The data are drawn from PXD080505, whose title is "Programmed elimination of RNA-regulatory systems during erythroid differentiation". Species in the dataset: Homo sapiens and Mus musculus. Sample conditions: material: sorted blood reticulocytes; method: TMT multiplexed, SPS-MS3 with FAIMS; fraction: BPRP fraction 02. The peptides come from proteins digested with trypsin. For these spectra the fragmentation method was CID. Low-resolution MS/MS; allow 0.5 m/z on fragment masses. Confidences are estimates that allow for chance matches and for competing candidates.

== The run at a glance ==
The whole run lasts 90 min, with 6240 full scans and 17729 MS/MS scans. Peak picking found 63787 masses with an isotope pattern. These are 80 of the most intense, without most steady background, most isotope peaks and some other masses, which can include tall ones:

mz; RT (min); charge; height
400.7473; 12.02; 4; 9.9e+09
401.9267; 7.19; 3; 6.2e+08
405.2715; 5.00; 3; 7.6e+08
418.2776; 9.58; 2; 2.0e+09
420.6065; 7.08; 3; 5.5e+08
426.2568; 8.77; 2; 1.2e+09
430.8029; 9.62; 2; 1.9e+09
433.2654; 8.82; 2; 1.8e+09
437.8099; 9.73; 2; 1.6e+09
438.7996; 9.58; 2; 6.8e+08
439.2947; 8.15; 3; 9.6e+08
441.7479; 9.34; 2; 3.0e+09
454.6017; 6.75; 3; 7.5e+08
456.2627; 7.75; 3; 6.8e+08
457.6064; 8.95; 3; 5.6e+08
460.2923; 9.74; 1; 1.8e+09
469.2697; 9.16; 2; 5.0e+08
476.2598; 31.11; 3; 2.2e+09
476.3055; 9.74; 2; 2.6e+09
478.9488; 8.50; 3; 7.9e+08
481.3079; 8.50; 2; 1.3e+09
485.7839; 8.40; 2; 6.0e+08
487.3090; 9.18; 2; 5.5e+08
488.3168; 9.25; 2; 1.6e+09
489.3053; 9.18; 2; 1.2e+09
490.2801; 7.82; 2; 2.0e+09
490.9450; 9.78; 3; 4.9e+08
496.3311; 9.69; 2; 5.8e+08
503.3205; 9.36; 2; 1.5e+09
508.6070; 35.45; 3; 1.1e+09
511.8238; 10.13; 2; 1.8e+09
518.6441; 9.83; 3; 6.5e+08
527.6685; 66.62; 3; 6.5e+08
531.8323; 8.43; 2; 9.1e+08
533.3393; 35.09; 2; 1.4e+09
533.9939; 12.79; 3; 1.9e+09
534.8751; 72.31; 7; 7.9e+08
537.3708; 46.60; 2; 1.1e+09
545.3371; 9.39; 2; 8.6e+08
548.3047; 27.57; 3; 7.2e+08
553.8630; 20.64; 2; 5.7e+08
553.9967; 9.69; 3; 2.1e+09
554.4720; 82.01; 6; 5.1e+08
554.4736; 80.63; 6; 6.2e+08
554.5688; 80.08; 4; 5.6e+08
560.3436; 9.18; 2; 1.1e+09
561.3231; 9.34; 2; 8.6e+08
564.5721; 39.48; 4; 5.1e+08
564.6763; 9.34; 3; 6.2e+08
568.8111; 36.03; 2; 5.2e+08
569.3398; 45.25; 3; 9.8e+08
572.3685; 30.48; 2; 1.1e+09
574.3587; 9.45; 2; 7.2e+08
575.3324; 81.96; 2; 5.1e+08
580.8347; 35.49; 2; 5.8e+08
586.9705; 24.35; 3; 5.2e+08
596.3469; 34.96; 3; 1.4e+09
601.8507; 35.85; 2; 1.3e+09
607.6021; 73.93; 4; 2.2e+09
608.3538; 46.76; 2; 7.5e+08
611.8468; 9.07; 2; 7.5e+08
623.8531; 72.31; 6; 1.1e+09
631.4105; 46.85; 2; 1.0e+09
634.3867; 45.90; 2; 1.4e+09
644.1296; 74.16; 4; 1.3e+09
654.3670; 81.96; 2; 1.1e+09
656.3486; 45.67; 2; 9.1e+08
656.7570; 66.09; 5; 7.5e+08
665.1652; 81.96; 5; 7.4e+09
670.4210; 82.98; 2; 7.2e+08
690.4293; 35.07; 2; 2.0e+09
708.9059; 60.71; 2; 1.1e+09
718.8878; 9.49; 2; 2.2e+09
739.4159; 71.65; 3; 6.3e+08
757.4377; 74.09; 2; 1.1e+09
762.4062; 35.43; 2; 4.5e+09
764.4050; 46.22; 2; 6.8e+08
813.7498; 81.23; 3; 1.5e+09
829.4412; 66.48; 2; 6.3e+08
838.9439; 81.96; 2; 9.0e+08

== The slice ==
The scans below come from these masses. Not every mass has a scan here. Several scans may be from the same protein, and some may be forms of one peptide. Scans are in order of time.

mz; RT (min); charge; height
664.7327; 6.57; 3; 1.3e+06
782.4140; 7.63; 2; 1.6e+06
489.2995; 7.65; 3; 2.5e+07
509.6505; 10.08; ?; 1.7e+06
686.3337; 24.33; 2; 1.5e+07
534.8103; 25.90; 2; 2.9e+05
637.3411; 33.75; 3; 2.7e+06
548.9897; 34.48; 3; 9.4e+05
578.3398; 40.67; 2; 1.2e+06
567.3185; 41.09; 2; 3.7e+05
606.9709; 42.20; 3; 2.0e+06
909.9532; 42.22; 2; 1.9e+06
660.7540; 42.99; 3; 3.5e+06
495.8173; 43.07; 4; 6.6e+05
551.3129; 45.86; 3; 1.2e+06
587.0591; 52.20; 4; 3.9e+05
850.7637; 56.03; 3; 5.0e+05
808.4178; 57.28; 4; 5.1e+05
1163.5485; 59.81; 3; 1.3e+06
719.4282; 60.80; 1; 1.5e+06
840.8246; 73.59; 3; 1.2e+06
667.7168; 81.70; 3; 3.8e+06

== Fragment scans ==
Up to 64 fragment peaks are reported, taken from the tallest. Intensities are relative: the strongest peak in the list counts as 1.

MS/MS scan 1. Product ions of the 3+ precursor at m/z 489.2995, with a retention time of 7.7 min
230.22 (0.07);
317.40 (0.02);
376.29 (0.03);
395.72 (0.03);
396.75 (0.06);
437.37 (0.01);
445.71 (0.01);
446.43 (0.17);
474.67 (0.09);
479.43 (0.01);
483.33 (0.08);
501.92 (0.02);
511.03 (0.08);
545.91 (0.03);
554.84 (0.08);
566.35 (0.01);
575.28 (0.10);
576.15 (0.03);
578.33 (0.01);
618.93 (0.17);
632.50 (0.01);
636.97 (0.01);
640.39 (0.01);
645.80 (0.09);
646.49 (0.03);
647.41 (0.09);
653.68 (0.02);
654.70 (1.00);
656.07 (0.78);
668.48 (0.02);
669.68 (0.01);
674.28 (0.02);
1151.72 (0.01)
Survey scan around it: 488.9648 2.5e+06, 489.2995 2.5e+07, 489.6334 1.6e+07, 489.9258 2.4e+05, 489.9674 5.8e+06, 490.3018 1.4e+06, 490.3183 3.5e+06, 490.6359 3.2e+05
Possible peptides:
#1 [+229.1629]-SEETGK[+229.1629]K[+229.1629] (0.85)
#2 [+229.1629]-SESK[+229.1629]EAK[+229.1629] (0.05)
More than one peptide fits the precursor and some of the fragments.
Source protein: Stromal membrane-associated protein 2 (Smap2, Q7TN29)
Fragment matches for the first candidate:
  376.29 y1
  395.72 y3^2
  446.43 y4^2 or b2
  483.33 precursor-H2O^3
  501.92 y5-H2O^2
  511.03 y5^2
  545.91 b6^2
  575.28 b3
  576.15 b3+i

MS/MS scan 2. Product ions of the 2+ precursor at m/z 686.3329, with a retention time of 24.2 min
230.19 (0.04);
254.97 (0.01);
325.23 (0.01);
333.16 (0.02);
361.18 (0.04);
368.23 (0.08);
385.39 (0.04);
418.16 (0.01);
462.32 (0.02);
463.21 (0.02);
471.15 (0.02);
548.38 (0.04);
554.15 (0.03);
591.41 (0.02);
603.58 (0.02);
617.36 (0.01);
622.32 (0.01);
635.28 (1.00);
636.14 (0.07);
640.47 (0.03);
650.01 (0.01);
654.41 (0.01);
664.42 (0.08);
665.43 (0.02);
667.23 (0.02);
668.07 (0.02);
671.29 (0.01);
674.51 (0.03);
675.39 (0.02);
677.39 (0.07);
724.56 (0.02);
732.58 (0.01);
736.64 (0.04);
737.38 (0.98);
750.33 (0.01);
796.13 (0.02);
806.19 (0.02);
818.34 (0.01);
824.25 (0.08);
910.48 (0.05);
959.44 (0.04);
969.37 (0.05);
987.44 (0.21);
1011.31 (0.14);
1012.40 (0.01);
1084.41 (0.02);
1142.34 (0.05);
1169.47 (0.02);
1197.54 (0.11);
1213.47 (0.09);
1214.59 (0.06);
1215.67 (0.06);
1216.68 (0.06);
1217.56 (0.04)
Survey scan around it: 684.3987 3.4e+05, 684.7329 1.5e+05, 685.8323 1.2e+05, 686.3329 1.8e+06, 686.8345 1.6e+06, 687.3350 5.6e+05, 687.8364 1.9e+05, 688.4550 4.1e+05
Possible peptides:
#1 [+229.1629]-MTC[+57.0215]DSYPIR (0.99)
Source protein: Zinc finger CCCH-type antiviral protein 1 (Zc3hav1, Q3UPF5)
Fragment matches:
  361.18 b1
  368.23 y3-NH3
  385.39 y3
  548.38 y4
  635.28 y5
  636.14 y5+i
  677.39 precursor-H2O^2
  737.38 b4
  824.25 b5
  910.48 y7
  959.44 a6
  969.37 b6-H2O
  987.44 b6
  1011.31 y8
  1012.40 y8+i
  1197.54 b8

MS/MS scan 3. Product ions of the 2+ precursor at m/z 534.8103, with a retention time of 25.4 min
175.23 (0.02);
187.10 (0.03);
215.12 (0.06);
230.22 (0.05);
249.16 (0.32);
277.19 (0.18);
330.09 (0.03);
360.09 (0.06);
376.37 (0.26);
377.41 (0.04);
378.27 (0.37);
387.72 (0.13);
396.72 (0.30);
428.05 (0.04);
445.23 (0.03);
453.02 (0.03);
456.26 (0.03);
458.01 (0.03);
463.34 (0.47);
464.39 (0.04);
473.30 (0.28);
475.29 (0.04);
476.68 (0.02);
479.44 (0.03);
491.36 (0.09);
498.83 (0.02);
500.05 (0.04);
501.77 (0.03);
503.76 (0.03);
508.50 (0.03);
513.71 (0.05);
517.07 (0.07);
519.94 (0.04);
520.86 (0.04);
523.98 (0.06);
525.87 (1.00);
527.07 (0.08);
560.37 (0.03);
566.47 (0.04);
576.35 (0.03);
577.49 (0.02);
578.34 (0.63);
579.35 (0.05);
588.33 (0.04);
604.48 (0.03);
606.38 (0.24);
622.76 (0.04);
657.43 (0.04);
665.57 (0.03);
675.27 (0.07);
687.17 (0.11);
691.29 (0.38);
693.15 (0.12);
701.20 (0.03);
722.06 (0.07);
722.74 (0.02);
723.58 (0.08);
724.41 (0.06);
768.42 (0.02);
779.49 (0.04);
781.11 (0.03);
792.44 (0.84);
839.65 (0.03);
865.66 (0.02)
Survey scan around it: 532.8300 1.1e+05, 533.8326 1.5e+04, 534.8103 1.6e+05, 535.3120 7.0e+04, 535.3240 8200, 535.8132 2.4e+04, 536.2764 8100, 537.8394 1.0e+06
Possible peptides:
#1 YLTLDSK[+229.1629] (0.99)
Source protein: Gem (Nuclear organelle) associated protein 4 (Gemin4, Q6P6L6)
Fragment matches:
  249.16 a2
  277.19 b2
  376.37 y1
  377.41 y1+i
  378.27 b3
  387.72 y5-H2O^2
  396.72 y5^2
  463.34 y2
  464.39 y2+i
  473.30 b4-H2O
  491.36 b4
  525.87 precursor-H2O^2
  560.37 y3-H2O
  578.34 y3
  579.35 y3+i
  588.33 b5-H2O
  606.38 b5
  675.27 b6-H2O
  691.29 y4
  792.44 y5

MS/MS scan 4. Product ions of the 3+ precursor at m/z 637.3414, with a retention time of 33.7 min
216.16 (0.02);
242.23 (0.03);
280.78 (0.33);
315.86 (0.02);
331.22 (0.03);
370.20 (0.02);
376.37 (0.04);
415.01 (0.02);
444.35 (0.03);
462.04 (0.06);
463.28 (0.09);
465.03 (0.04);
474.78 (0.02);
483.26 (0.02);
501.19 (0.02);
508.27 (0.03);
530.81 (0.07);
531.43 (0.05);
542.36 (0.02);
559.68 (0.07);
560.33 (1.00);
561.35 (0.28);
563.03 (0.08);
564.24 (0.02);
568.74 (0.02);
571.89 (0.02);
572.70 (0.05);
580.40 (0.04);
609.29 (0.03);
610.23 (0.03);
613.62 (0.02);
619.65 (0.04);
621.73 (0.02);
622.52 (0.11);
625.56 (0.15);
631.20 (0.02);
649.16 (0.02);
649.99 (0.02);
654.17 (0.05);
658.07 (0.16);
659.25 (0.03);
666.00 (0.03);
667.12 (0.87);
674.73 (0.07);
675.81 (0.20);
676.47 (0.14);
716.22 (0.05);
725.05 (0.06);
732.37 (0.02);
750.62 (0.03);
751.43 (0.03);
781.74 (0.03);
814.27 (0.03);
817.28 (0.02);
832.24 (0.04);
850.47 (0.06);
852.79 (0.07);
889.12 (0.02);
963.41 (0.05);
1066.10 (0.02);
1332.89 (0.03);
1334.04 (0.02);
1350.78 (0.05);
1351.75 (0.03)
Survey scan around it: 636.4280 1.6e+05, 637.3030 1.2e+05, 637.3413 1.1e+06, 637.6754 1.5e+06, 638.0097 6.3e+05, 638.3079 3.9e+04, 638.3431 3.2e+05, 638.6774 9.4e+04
Possible peptides:
#1 STAAMTSTVLTNTAPSK[+229.1629] (0.99)
Source protein: Mitochondrial antiviral-signaling protein (Mavs, Q8VCF0)
Fragment matches:
  280.78 y3^2
  331.22 b4
  462.04 b5
  463.28 y2
  530.81 y8^2
  542.36 y3-H2O
  560.33 y3
  561.35 y3+i
  563.03 b6
  580.40 y9^2
  667.12 b14-H2O^2
  675.81 b14^2
  725.05 y12^2
  732.37 y5
  751.43 b8
  850.47 b9
  963.41 b10
  1350.78 b14
  1351.75 b14+i

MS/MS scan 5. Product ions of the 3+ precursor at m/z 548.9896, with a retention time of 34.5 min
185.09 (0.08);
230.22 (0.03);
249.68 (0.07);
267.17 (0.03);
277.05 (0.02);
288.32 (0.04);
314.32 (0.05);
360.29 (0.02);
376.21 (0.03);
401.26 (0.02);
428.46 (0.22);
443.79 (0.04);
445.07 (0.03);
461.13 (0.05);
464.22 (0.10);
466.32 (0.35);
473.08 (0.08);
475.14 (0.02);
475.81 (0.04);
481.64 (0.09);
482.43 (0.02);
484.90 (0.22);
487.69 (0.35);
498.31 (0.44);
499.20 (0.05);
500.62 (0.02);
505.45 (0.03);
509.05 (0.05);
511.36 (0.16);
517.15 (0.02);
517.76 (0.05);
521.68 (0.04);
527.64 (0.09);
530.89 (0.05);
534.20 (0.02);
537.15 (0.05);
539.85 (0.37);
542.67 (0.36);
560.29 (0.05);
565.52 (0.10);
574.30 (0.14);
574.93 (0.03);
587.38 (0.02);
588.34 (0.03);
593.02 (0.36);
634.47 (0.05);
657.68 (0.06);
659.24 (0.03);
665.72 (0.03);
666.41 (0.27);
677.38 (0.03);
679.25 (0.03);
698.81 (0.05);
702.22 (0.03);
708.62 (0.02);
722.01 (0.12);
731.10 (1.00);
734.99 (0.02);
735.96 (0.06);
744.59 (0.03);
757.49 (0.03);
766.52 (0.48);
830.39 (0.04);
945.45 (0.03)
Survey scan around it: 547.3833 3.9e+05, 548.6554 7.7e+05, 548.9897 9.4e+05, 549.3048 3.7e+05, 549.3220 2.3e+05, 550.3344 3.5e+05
Possible peptides:
#1 IAEM[+15.9949]TDIK[+229.1629]PILR (0.99)
Source protein: Presequence protease, mitochondrial (Pitrm1, Q8K411)
Fragment matches:
  185.09 b2
  288.32 y2
  401.26 y3
  428.46 y5^2
  461.13 b4
  484.90 y6^2
  487.69 y10^3
  498.31 y4
  499.20 y4+i
  511.36 y11^3
  542.67 y7^2
  565.52 b8-H2O^2
  574.30 b8^2
  593.02 y8^2
  666.41 y9^2
  677.38 b6
  722.01 y10-H2O^2
  731.10 y10^2
  735.96 b11^2
  766.52 y11^2

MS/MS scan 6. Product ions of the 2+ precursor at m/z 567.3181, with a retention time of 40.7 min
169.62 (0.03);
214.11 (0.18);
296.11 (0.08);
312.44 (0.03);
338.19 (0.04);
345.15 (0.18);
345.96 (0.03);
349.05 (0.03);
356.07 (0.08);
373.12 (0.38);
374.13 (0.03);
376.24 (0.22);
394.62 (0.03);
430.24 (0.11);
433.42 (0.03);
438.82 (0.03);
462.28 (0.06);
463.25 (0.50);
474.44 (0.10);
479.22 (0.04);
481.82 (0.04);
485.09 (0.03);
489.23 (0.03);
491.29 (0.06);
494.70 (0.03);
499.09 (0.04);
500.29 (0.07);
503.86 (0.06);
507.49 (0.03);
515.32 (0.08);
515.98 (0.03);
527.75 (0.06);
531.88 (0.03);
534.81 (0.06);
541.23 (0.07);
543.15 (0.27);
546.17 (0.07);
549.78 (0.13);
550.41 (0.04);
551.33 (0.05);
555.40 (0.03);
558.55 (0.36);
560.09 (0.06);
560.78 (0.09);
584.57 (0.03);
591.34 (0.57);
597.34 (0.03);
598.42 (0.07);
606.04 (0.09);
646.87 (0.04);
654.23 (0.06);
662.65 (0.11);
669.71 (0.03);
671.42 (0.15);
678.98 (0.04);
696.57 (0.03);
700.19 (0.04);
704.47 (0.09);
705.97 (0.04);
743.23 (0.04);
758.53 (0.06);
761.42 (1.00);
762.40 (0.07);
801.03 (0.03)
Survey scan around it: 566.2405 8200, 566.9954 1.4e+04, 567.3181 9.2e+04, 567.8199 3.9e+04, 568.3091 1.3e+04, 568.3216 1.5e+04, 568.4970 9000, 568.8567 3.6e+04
Possible peptides:
#1 WWGLQSK[+229.1629] (0.99)
Source protein: Phosphatidylinositol transfer protein beta isoform (Pitpnb, P53811)
Fragment matches:
  345.15 a2
  356.07 b2-NH3
  373.12 b2
  374.13 b2+i
  376.24 y1
  430.24 b3
  463.25 y2
  474.44 y6^2
  543.15 b4
  558.55 precursor-H2O^2
  591.34 y3
  654.23 b5-NH3
  671.42 b5
  704.47 y4
  761.42 y5
  762.40 y5+i

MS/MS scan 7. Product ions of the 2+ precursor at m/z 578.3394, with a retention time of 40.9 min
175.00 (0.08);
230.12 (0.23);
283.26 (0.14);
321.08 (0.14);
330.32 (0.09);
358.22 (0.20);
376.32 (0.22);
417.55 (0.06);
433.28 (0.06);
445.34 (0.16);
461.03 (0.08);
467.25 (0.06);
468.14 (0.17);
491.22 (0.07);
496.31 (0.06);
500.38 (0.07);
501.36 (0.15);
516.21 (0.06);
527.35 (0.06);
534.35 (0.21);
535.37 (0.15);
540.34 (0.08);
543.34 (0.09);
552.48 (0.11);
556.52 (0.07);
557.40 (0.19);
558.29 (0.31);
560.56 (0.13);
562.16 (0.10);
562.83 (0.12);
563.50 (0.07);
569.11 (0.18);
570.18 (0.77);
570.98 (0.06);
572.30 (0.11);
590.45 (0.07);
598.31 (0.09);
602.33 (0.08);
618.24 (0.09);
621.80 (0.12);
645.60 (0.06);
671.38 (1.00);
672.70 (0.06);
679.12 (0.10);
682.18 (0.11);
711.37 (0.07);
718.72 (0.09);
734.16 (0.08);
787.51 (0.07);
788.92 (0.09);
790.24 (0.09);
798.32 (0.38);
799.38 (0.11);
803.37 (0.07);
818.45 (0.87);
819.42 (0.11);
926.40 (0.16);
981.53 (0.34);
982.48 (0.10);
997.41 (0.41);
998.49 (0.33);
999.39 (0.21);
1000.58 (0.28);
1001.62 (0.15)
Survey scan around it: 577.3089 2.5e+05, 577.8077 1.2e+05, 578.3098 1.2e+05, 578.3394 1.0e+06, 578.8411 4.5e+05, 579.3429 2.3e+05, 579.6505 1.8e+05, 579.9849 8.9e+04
Possible peptides:
#1 [+229.1629]-QSLIFYR (0.99)
Source protein: Pleckstrin homology domain-containing family J member 1 (Plekhj1, Q9D240)
Fragment matches:
  175.00 y1
  321.08 y2-NH3
  330.32 a1
  358.22 b1
  445.34 b2
  467.25 y3-H2O
  468.14 y3-NH3
  540.34 b3-H2O
  558.29 b3
  570.18 precursor-NH3^2
  598.31 y4
  671.38 b4
  711.37 y5
  798.32 y6
  799.38 y6+i
  818.45 b5
  819.42 b5+i
  981.53 b6
  982.48 b6+i

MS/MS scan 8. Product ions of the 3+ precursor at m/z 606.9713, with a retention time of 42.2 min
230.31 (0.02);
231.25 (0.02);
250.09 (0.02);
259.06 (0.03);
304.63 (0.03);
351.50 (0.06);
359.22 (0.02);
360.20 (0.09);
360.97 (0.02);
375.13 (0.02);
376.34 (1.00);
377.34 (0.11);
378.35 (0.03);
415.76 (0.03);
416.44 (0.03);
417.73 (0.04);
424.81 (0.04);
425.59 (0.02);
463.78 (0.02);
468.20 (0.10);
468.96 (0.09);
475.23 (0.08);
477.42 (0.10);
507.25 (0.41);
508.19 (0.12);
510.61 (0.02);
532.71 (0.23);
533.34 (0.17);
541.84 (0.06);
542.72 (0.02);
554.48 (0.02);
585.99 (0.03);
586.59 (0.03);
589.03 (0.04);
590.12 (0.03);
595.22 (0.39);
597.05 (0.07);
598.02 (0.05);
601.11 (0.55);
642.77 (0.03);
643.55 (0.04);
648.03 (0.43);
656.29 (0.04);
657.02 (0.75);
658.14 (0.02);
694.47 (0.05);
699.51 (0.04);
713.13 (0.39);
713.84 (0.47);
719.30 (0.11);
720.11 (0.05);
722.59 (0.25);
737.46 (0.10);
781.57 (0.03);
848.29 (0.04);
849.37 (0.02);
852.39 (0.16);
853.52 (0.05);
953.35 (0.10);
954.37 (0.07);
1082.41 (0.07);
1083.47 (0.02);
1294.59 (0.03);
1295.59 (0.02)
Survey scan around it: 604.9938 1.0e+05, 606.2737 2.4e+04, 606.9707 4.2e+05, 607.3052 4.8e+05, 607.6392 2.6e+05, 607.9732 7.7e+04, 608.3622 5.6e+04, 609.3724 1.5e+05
Possible peptides:
#1 [+229.1629]-WDYSATEETMK[+229.1629] (0.99)
Source protein: Lariat debranching enzyme (Dbr1, Q923B1)
Fragment matches:
  304.63 y3^2
  359.22 y1-NH3
  376.34 y1
  377.34 y1+i
  417.73 b5-H2O^2
  468.20 b6-H2O^2
  477.42 b6^2
  507.25 y2
  508.19 y2+i
  532.71 b7-H2O^2
  541.84 b7^2
  601.11 precursor-H2O^3
  648.03 b9-H2O^2
  657.02 b9^2
  694.47 b3
  713.13 b10-H2O^2
  719.30 y4-H2O
  720.11 y4-H2O+i
  722.59 b10^2
  737.46 y4
  852.39 b5
  853.52 b5+i
  953.35 b6
  954.37 b6+i
  1082.41 b7
  1083.47 b7+i
  1294.59 b9-H2O
  1295.59 b9-H2O+i

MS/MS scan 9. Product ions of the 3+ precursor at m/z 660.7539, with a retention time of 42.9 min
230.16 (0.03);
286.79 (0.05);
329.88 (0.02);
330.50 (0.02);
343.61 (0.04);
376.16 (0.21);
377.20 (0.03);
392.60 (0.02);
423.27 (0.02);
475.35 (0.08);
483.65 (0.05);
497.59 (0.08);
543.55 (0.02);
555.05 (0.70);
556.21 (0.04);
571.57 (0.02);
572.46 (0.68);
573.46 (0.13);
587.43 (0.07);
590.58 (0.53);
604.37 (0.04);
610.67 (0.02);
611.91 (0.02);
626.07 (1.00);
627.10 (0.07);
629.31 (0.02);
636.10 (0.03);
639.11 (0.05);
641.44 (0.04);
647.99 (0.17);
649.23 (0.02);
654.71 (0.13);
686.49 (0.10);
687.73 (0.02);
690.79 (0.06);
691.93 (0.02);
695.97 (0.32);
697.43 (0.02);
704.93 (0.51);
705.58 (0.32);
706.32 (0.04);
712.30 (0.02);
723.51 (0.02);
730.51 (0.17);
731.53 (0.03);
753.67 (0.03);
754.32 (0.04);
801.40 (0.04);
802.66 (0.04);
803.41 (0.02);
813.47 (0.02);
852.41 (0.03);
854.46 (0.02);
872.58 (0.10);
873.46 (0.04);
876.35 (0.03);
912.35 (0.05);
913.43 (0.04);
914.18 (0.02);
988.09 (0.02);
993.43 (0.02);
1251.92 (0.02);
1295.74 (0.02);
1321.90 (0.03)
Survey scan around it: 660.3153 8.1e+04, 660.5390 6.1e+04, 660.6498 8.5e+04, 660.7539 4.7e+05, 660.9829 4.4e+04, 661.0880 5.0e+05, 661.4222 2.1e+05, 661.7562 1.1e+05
Possible peptides:
#1 [+229.1629]-K[+229.1629]VPPIDAAASPVK[+229.1629] (0.99)
Source protein: E3 ubiquitin-protein ligase RNF213 (Rnf213, E9Q555)
Fragment matches:
  286.79 y3^2
  376.16 y1
  377.20 y1+i
  475.35 y2
  497.59 b5^2
  555.05 b6^2
  572.46 y3
  573.46 y3+i
  587.43 b1
  590.58 b7^2
  626.07 b8^2
  641.44 y4-H2O
  647.99 y11^2
  654.71 precursor-H2O^3
  686.49 b2
  695.97 b10-H2O^2
  704.93 b10^2
  730.51 y5
  731.53 y5+i
  753.67 b11^2
  801.40 y6
  872.58 y7
  873.46 y7+i
  1321.90 b9

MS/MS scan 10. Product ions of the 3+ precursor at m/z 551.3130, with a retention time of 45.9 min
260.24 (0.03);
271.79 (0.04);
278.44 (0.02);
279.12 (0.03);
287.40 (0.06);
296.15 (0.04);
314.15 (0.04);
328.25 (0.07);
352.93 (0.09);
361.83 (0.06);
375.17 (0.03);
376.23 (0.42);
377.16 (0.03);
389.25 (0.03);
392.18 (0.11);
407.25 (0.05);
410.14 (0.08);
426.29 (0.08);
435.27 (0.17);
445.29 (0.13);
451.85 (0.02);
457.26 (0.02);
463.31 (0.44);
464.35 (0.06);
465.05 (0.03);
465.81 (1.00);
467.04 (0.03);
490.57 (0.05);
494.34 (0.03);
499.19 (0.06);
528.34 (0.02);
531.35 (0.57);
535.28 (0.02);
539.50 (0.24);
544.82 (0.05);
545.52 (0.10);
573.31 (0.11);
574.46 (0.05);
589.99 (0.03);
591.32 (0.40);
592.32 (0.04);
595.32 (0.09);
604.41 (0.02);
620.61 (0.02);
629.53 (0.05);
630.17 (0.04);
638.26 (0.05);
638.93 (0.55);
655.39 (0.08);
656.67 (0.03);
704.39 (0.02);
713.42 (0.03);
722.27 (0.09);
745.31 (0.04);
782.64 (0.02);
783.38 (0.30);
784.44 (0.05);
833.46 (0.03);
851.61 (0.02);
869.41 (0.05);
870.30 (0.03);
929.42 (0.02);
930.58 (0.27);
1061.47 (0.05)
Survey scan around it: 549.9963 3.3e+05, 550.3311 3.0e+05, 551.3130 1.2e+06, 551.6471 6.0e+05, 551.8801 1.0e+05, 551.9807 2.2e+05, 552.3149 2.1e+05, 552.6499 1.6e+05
Possible peptides:
#1 [+229.1629]-SQPLQFMQSK[+229.1629] (0.99)
Source protein: E3 ubiquitin-protein ligase RNF213 (Rnf213, E9Q555)
Fragment matches:
  296.15 y3^2
  376.23 y1
  377.16 y1+i
  392.18 b5^2
  435.27 y5^2
  445.29 b2 or y2-H2O
  463.31 y2
  464.35 y2+i
  465.81 b6^2
  499.19 y6^2
  531.35 b7^2
  545.52 precursor-H2O^3
  573.31 y3-H2O
  574.46 y3-H2O+i
  591.32 y3
  592.32 y3+i
  595.32 b8^2 or y8-H2O^2
  638.93 b9^2
  655.39 b4
  704.39 y4-H2O
  722.27 y4
  783.38 b5
  784.44 b5+i
  869.41 y5
  870.30 y5+i
  930.58 b6
  1061.47 b7

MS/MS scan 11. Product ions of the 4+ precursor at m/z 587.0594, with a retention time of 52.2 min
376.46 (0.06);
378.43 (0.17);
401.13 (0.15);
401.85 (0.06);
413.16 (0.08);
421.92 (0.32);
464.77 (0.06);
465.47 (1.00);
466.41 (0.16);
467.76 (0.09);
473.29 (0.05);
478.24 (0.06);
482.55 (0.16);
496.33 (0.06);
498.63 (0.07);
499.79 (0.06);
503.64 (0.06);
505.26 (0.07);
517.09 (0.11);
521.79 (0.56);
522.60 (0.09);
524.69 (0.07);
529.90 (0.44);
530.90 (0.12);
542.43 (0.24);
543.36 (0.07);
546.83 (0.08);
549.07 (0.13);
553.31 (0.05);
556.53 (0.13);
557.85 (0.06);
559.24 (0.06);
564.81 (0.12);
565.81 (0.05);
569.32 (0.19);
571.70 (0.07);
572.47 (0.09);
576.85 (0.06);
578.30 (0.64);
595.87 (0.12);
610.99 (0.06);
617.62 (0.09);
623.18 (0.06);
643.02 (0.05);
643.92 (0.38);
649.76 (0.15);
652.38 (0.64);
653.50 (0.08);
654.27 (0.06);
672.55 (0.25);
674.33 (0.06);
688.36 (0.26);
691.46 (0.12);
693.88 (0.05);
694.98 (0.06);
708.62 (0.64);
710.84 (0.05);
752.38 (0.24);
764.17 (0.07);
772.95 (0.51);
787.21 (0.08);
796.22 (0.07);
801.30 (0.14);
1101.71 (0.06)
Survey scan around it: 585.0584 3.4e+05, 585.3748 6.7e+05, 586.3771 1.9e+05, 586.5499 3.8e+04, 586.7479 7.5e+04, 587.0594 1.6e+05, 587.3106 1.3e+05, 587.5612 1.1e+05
Possible peptides:
#1 [+229.1629]-ATDNGLEEMILSSNHQK[+229.1629] (0.99)
Source protein: Zinc finger CCCH-type antiviral protein 1 (Zc3hav1, Q3UPF5)
Fragment matches:
  376.46 y1
  378.43 y4^2
  421.92 y5^2
  465.47 y6^2
  517.09 b3
  572.47 y13^3
  578.30 y8^2
  595.87 b9^2
  643.92 y9^2
  652.38 b10^2
  688.36 b5
  708.62 y10^2
  752.38 b12^2
  772.95 y11^2
  801.30 b6

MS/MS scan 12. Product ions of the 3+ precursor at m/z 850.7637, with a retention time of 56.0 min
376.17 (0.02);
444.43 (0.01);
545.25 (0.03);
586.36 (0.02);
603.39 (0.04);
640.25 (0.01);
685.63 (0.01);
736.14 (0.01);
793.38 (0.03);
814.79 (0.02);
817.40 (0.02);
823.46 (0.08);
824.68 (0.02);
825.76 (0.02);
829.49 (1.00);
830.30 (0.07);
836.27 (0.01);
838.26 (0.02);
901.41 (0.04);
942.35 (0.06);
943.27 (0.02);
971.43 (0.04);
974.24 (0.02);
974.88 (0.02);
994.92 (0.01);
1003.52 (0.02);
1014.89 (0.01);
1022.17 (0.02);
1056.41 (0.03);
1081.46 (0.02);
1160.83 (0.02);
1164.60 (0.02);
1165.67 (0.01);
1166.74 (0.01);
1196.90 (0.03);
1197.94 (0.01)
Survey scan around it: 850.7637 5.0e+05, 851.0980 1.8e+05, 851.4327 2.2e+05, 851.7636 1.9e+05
Possible peptides:
#1 [+229.1629]-TLTPSGDLQETFSGM[+15.9949]DQVK[+229.1629] plus a sodium ion in place of a proton (+21.982 Da), site not determined (0.40)
Source protein: Presequence protease, mitochondrial (Pitrm1, Q8K411), if the peptide is right
Fragment matches:
  376.17 y1
  545.25 b3
  603.39 y3
  823.46 b14-H2O^2
  901.41 b7

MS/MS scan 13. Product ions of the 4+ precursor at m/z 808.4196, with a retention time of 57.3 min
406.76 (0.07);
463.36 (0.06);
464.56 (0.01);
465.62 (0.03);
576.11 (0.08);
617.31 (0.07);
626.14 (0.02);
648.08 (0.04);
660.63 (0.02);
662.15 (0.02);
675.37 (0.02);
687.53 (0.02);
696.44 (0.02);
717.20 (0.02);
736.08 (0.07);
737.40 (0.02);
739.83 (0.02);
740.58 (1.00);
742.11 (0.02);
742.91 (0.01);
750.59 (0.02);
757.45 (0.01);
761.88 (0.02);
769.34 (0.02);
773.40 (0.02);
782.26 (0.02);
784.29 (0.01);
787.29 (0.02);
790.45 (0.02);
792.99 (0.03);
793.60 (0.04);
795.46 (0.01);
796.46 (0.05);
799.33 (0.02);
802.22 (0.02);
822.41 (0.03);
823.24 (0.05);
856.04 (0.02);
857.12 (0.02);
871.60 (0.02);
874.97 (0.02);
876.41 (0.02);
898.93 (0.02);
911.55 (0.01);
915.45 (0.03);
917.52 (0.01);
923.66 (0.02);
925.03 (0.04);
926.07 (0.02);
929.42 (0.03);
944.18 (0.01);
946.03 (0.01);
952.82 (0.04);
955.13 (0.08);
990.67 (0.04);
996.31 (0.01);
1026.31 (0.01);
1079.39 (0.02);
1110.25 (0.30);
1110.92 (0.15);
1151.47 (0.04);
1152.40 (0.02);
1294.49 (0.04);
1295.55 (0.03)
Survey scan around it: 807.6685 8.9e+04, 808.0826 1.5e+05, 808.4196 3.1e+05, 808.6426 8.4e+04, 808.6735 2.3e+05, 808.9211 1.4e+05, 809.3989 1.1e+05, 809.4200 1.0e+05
Possible peptides:
#1 [+229.1629]-VPC[+57.0215]NFTMTAAC[+57.0215]YDPSK[+229.1629]PQTQVK[+229.1629] (0.90)
Source protein: Lariat debranching enzyme (Dbr1, Q923B1)
Fragment matches:
  736.08 y9^2
  793.60 y10^2
  874.97 y11^2
  955.13 y12^2
  990.67 y13^2
  1151.47 b16^2

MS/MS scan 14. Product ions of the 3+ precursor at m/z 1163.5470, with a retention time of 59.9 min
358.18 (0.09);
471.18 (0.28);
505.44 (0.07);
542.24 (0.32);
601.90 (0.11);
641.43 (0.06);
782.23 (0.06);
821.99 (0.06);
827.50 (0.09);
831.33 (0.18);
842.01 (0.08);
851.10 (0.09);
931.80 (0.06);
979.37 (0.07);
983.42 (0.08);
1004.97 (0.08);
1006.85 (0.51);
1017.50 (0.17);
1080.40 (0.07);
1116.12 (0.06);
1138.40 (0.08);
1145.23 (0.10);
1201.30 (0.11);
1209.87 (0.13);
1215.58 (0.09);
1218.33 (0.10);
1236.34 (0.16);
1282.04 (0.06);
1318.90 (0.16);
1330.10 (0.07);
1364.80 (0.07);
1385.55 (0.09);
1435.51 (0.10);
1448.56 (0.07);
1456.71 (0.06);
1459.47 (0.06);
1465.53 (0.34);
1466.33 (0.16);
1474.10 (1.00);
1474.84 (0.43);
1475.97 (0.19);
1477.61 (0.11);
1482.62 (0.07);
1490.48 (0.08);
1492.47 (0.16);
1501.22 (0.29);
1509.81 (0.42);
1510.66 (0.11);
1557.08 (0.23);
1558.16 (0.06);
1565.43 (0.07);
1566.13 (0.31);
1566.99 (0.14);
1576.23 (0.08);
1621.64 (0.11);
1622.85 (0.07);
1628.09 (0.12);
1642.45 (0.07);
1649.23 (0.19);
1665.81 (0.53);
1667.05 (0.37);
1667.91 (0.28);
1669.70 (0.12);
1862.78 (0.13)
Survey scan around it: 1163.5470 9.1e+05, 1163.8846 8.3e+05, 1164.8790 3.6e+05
Possible peptides:
#1 [+229.1629]-QLAPGMVQQMQSVC[+57.0215]SDC[+57.0215]NGEGEVINEK[+229.1629] with a sodium ion in place of a proton (+21.982 Da) (unlocalised) (0.90)
Source protein: DnaJ homolog subfamily A member 2 (Dnaja2, Q9QYJ0)
Fragment matches:
  358.18 b1
  471.18 b2
  542.24 b3
  827.50 b6
  831.33 y5
  851.10 y13^2
  931.80 y14^2
  1006.85 b16^2
  1017.50 y7
  1218.33 y19^2
  1236.34 b20^2
  1282.04 y20^2
  1435.51 b24^2
  1465.53 y24-H2O^2 or y24-NH3^2
  1474.10 y24^2
  1477.61 y11
  1492.47 b25^2
  1509.81 y25^2
  1557.08 b26^2 or y26-H2O^2
  1566.13 y26^2

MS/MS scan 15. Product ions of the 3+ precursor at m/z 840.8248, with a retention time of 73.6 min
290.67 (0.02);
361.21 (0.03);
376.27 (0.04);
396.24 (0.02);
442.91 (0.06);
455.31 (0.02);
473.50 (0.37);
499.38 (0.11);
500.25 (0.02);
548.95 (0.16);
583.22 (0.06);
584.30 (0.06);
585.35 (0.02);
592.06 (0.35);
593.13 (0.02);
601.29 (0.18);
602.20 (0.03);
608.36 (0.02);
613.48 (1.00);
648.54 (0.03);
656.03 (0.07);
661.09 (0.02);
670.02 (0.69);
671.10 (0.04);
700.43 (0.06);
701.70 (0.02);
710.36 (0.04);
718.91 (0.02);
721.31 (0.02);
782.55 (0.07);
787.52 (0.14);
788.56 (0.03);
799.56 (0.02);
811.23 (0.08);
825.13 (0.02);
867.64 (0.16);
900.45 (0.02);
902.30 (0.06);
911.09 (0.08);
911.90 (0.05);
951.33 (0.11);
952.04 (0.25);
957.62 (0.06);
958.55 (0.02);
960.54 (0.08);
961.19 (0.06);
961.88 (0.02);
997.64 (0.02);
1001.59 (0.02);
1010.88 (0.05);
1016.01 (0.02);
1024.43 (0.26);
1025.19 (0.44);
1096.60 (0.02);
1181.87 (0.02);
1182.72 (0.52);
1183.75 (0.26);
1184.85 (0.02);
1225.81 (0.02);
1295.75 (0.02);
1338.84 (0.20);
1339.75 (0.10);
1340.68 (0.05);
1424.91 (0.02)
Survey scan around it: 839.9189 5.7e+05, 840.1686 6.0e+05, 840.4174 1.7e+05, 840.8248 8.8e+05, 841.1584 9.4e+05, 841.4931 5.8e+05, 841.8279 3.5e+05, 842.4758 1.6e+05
Possible peptides:
#1 [+229.1629]-SPGHLYLVEIPQGLSVQPK[+229.1629] (0.99)
Source protein: E3 ubiquitin-protein ligase RNF213 (Rnf213, E9Q555)
Fragment matches:
  361.21 b5^2
  376.27 y1
  442.91 b6^2
  455.31 y2-H2O
  473.50 y2
  499.38 b7^2
  548.95 b8^2
  584.30 y3-NH3
  585.35 y3-NH3+i
  592.06 y9^2
  601.29 y3
  602.20 y3+i
  608.36 b4
  613.48 b9^2
  648.54 y10^2
  670.02 b10^2
  700.43 y4
  718.91 b11^2
  782.55 b12^2
  787.52 y5
  788.56 y5+i
  811.23 b13^2
  867.64 b14^2
  911.09 b15^2
  957.62 y7
  958.55 y7+i
  960.54 b16^2
  997.64 b7
  1024.43 b17^2
  1096.60 b8
  1182.72 y9
  1183.75 y9+i
  1225.81 b9
  1338.84 b10
  1339.75 b10+i
  1424.91 y11

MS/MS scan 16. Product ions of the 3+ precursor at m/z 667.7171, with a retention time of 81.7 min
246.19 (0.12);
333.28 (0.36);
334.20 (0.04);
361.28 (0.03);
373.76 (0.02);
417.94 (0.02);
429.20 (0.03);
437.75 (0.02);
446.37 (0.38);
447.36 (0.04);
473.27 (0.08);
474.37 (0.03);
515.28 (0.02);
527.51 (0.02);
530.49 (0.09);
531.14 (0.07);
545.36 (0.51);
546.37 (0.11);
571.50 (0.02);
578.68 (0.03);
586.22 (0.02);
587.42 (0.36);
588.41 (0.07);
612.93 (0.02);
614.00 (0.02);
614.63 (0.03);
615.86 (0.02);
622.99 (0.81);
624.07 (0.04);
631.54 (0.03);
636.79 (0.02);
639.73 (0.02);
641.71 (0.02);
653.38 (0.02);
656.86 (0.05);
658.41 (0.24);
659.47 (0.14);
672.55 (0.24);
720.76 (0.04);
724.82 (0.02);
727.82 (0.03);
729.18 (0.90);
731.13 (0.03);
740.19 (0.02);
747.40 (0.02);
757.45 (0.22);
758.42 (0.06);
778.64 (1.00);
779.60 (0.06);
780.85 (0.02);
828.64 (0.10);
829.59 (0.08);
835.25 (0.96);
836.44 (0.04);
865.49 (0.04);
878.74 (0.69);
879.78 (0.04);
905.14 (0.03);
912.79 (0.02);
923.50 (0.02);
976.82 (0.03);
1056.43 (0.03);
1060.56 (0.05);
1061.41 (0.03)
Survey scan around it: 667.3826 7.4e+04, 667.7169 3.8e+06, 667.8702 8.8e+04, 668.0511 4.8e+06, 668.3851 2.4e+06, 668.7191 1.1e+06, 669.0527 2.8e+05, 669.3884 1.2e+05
Possible peptides:
#1 [+229.1629]-MIGGASQADLAVLVISAR (0.99)
Source protein: Eukaryotic peptide chain release factor GTP-binding subunit ERF3A (Gspt1, Q8R050) (or a close relative)
Fragment matches:
  246.19 y2
  333.28 y3 or a1
  361.28 b1
  446.37 y4 or a2
  473.27 b8^2
  545.36 y5
  546.37 y5+i
  587.42 b10^2
  622.99 b11^2
  658.41 y6
  729.18 b13^2
  757.45 y7
  758.42 y7+i
  778.64 b14^2
  828.64 y8
  835.25 b15^2
  878.74 b16^2
  1060.56 b9
  1061.41 b9+i

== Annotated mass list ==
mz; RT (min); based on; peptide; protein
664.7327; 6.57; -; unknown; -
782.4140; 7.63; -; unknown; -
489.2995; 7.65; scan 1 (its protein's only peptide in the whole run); [+229.1629]-SEETGK[+229.1629]K[+229.1629]; Smap2 (rests on one peptide)
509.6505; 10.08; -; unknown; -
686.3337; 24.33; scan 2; [+229.1629]-MTC[+57.0215]DSYPIR; Zc3hav1
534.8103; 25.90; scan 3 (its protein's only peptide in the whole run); YLTLDSK[+229.1629]; Gemin4 (rests on one peptide)
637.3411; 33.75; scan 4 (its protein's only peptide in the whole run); STAAMTSTVLTNTAPSK[+229.1629]; Mavs (rests on one peptide)
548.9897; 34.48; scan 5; IAEM[+15.9949]TDIK[+229.1629]PILR; Pitrm1
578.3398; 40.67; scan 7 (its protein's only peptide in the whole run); [+229.1629]-QSLIFYR; Plekhj1 (rests on one peptide)
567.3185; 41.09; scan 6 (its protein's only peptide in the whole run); WWGLQSK[+229.1629]; Pitpnb (rests on one peptide)
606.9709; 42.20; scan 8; [+229.1629]-WDYSATEETMK[+229.1629]; Dbr1
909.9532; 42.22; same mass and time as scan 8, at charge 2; [+229.1629]-WDYSATEETMK[+229.1629]; Dbr1
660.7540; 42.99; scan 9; [+229.1629]-K[+229.1629]VPPIDAAASPVK[+229.1629]; Rnf213
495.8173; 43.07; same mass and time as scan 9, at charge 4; [+229.1629]-K[+229.1629]VPPIDAAASPVK[+229.1629]; Rnf213
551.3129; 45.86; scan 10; [+229.1629]-SQPLQFMQSK[+229.1629]; Rnf213
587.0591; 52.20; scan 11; [+229.1629]-ATDNGLEEMILSSNHQK[+229.1629]; Zc3hav1
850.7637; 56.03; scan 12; [+229.1629]-TLTPSGDLQETFSGM[+15.9949]DQVK[+229.1629] plus a sodium ion in place of a proton (+21.982 Da), site not determined (only a guess); Pitrm1, if the peptide is right
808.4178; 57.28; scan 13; [+229.1629]-VPC[+57.0215]NFTMTAAC[+57.0215]YDPSK[+229.1629]PQTQVK[+229.1629]; Dbr1
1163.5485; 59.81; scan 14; [+229.1629]-QLAPGMVQQMQSVC[+57.0215]SDC[+57.0215]NGEGEVINEK[+229.1629], carrying a sodium ion in place of a proton (+21.982 Da) at an undetermined site; Dnaja2
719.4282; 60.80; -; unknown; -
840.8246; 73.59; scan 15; [+229.1629]-SPGHLYLVEIPQGLSVQPK[+229.1629]; Rnf213
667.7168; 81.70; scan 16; [+229.1629]-MIGGASQADLAVLVISAR; Gspt1 (or a close relative)

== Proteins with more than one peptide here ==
- Scans 2 and 11: 2 peptides of Zinc finger CCCH-type antiviral protein 1 (Zc3hav1, Q3UPF5). These scans cover residues 414-430 and 669-677 of its 946 residues.
- Scans 8 and 13: 2 peptides of Lariat debranching enzyme (Dbr1, Q923B1). These scans cover residues 315-325 and 337-358 of its 550 residues.
- Scans 9, 10 and 15: 3 peptides of E3 ubiquitin-protein ligase RNF213 (Rnf213, E9Q555). These scans cover residues 243-255, 711-720 and 2052-2070 of its 5148 residues.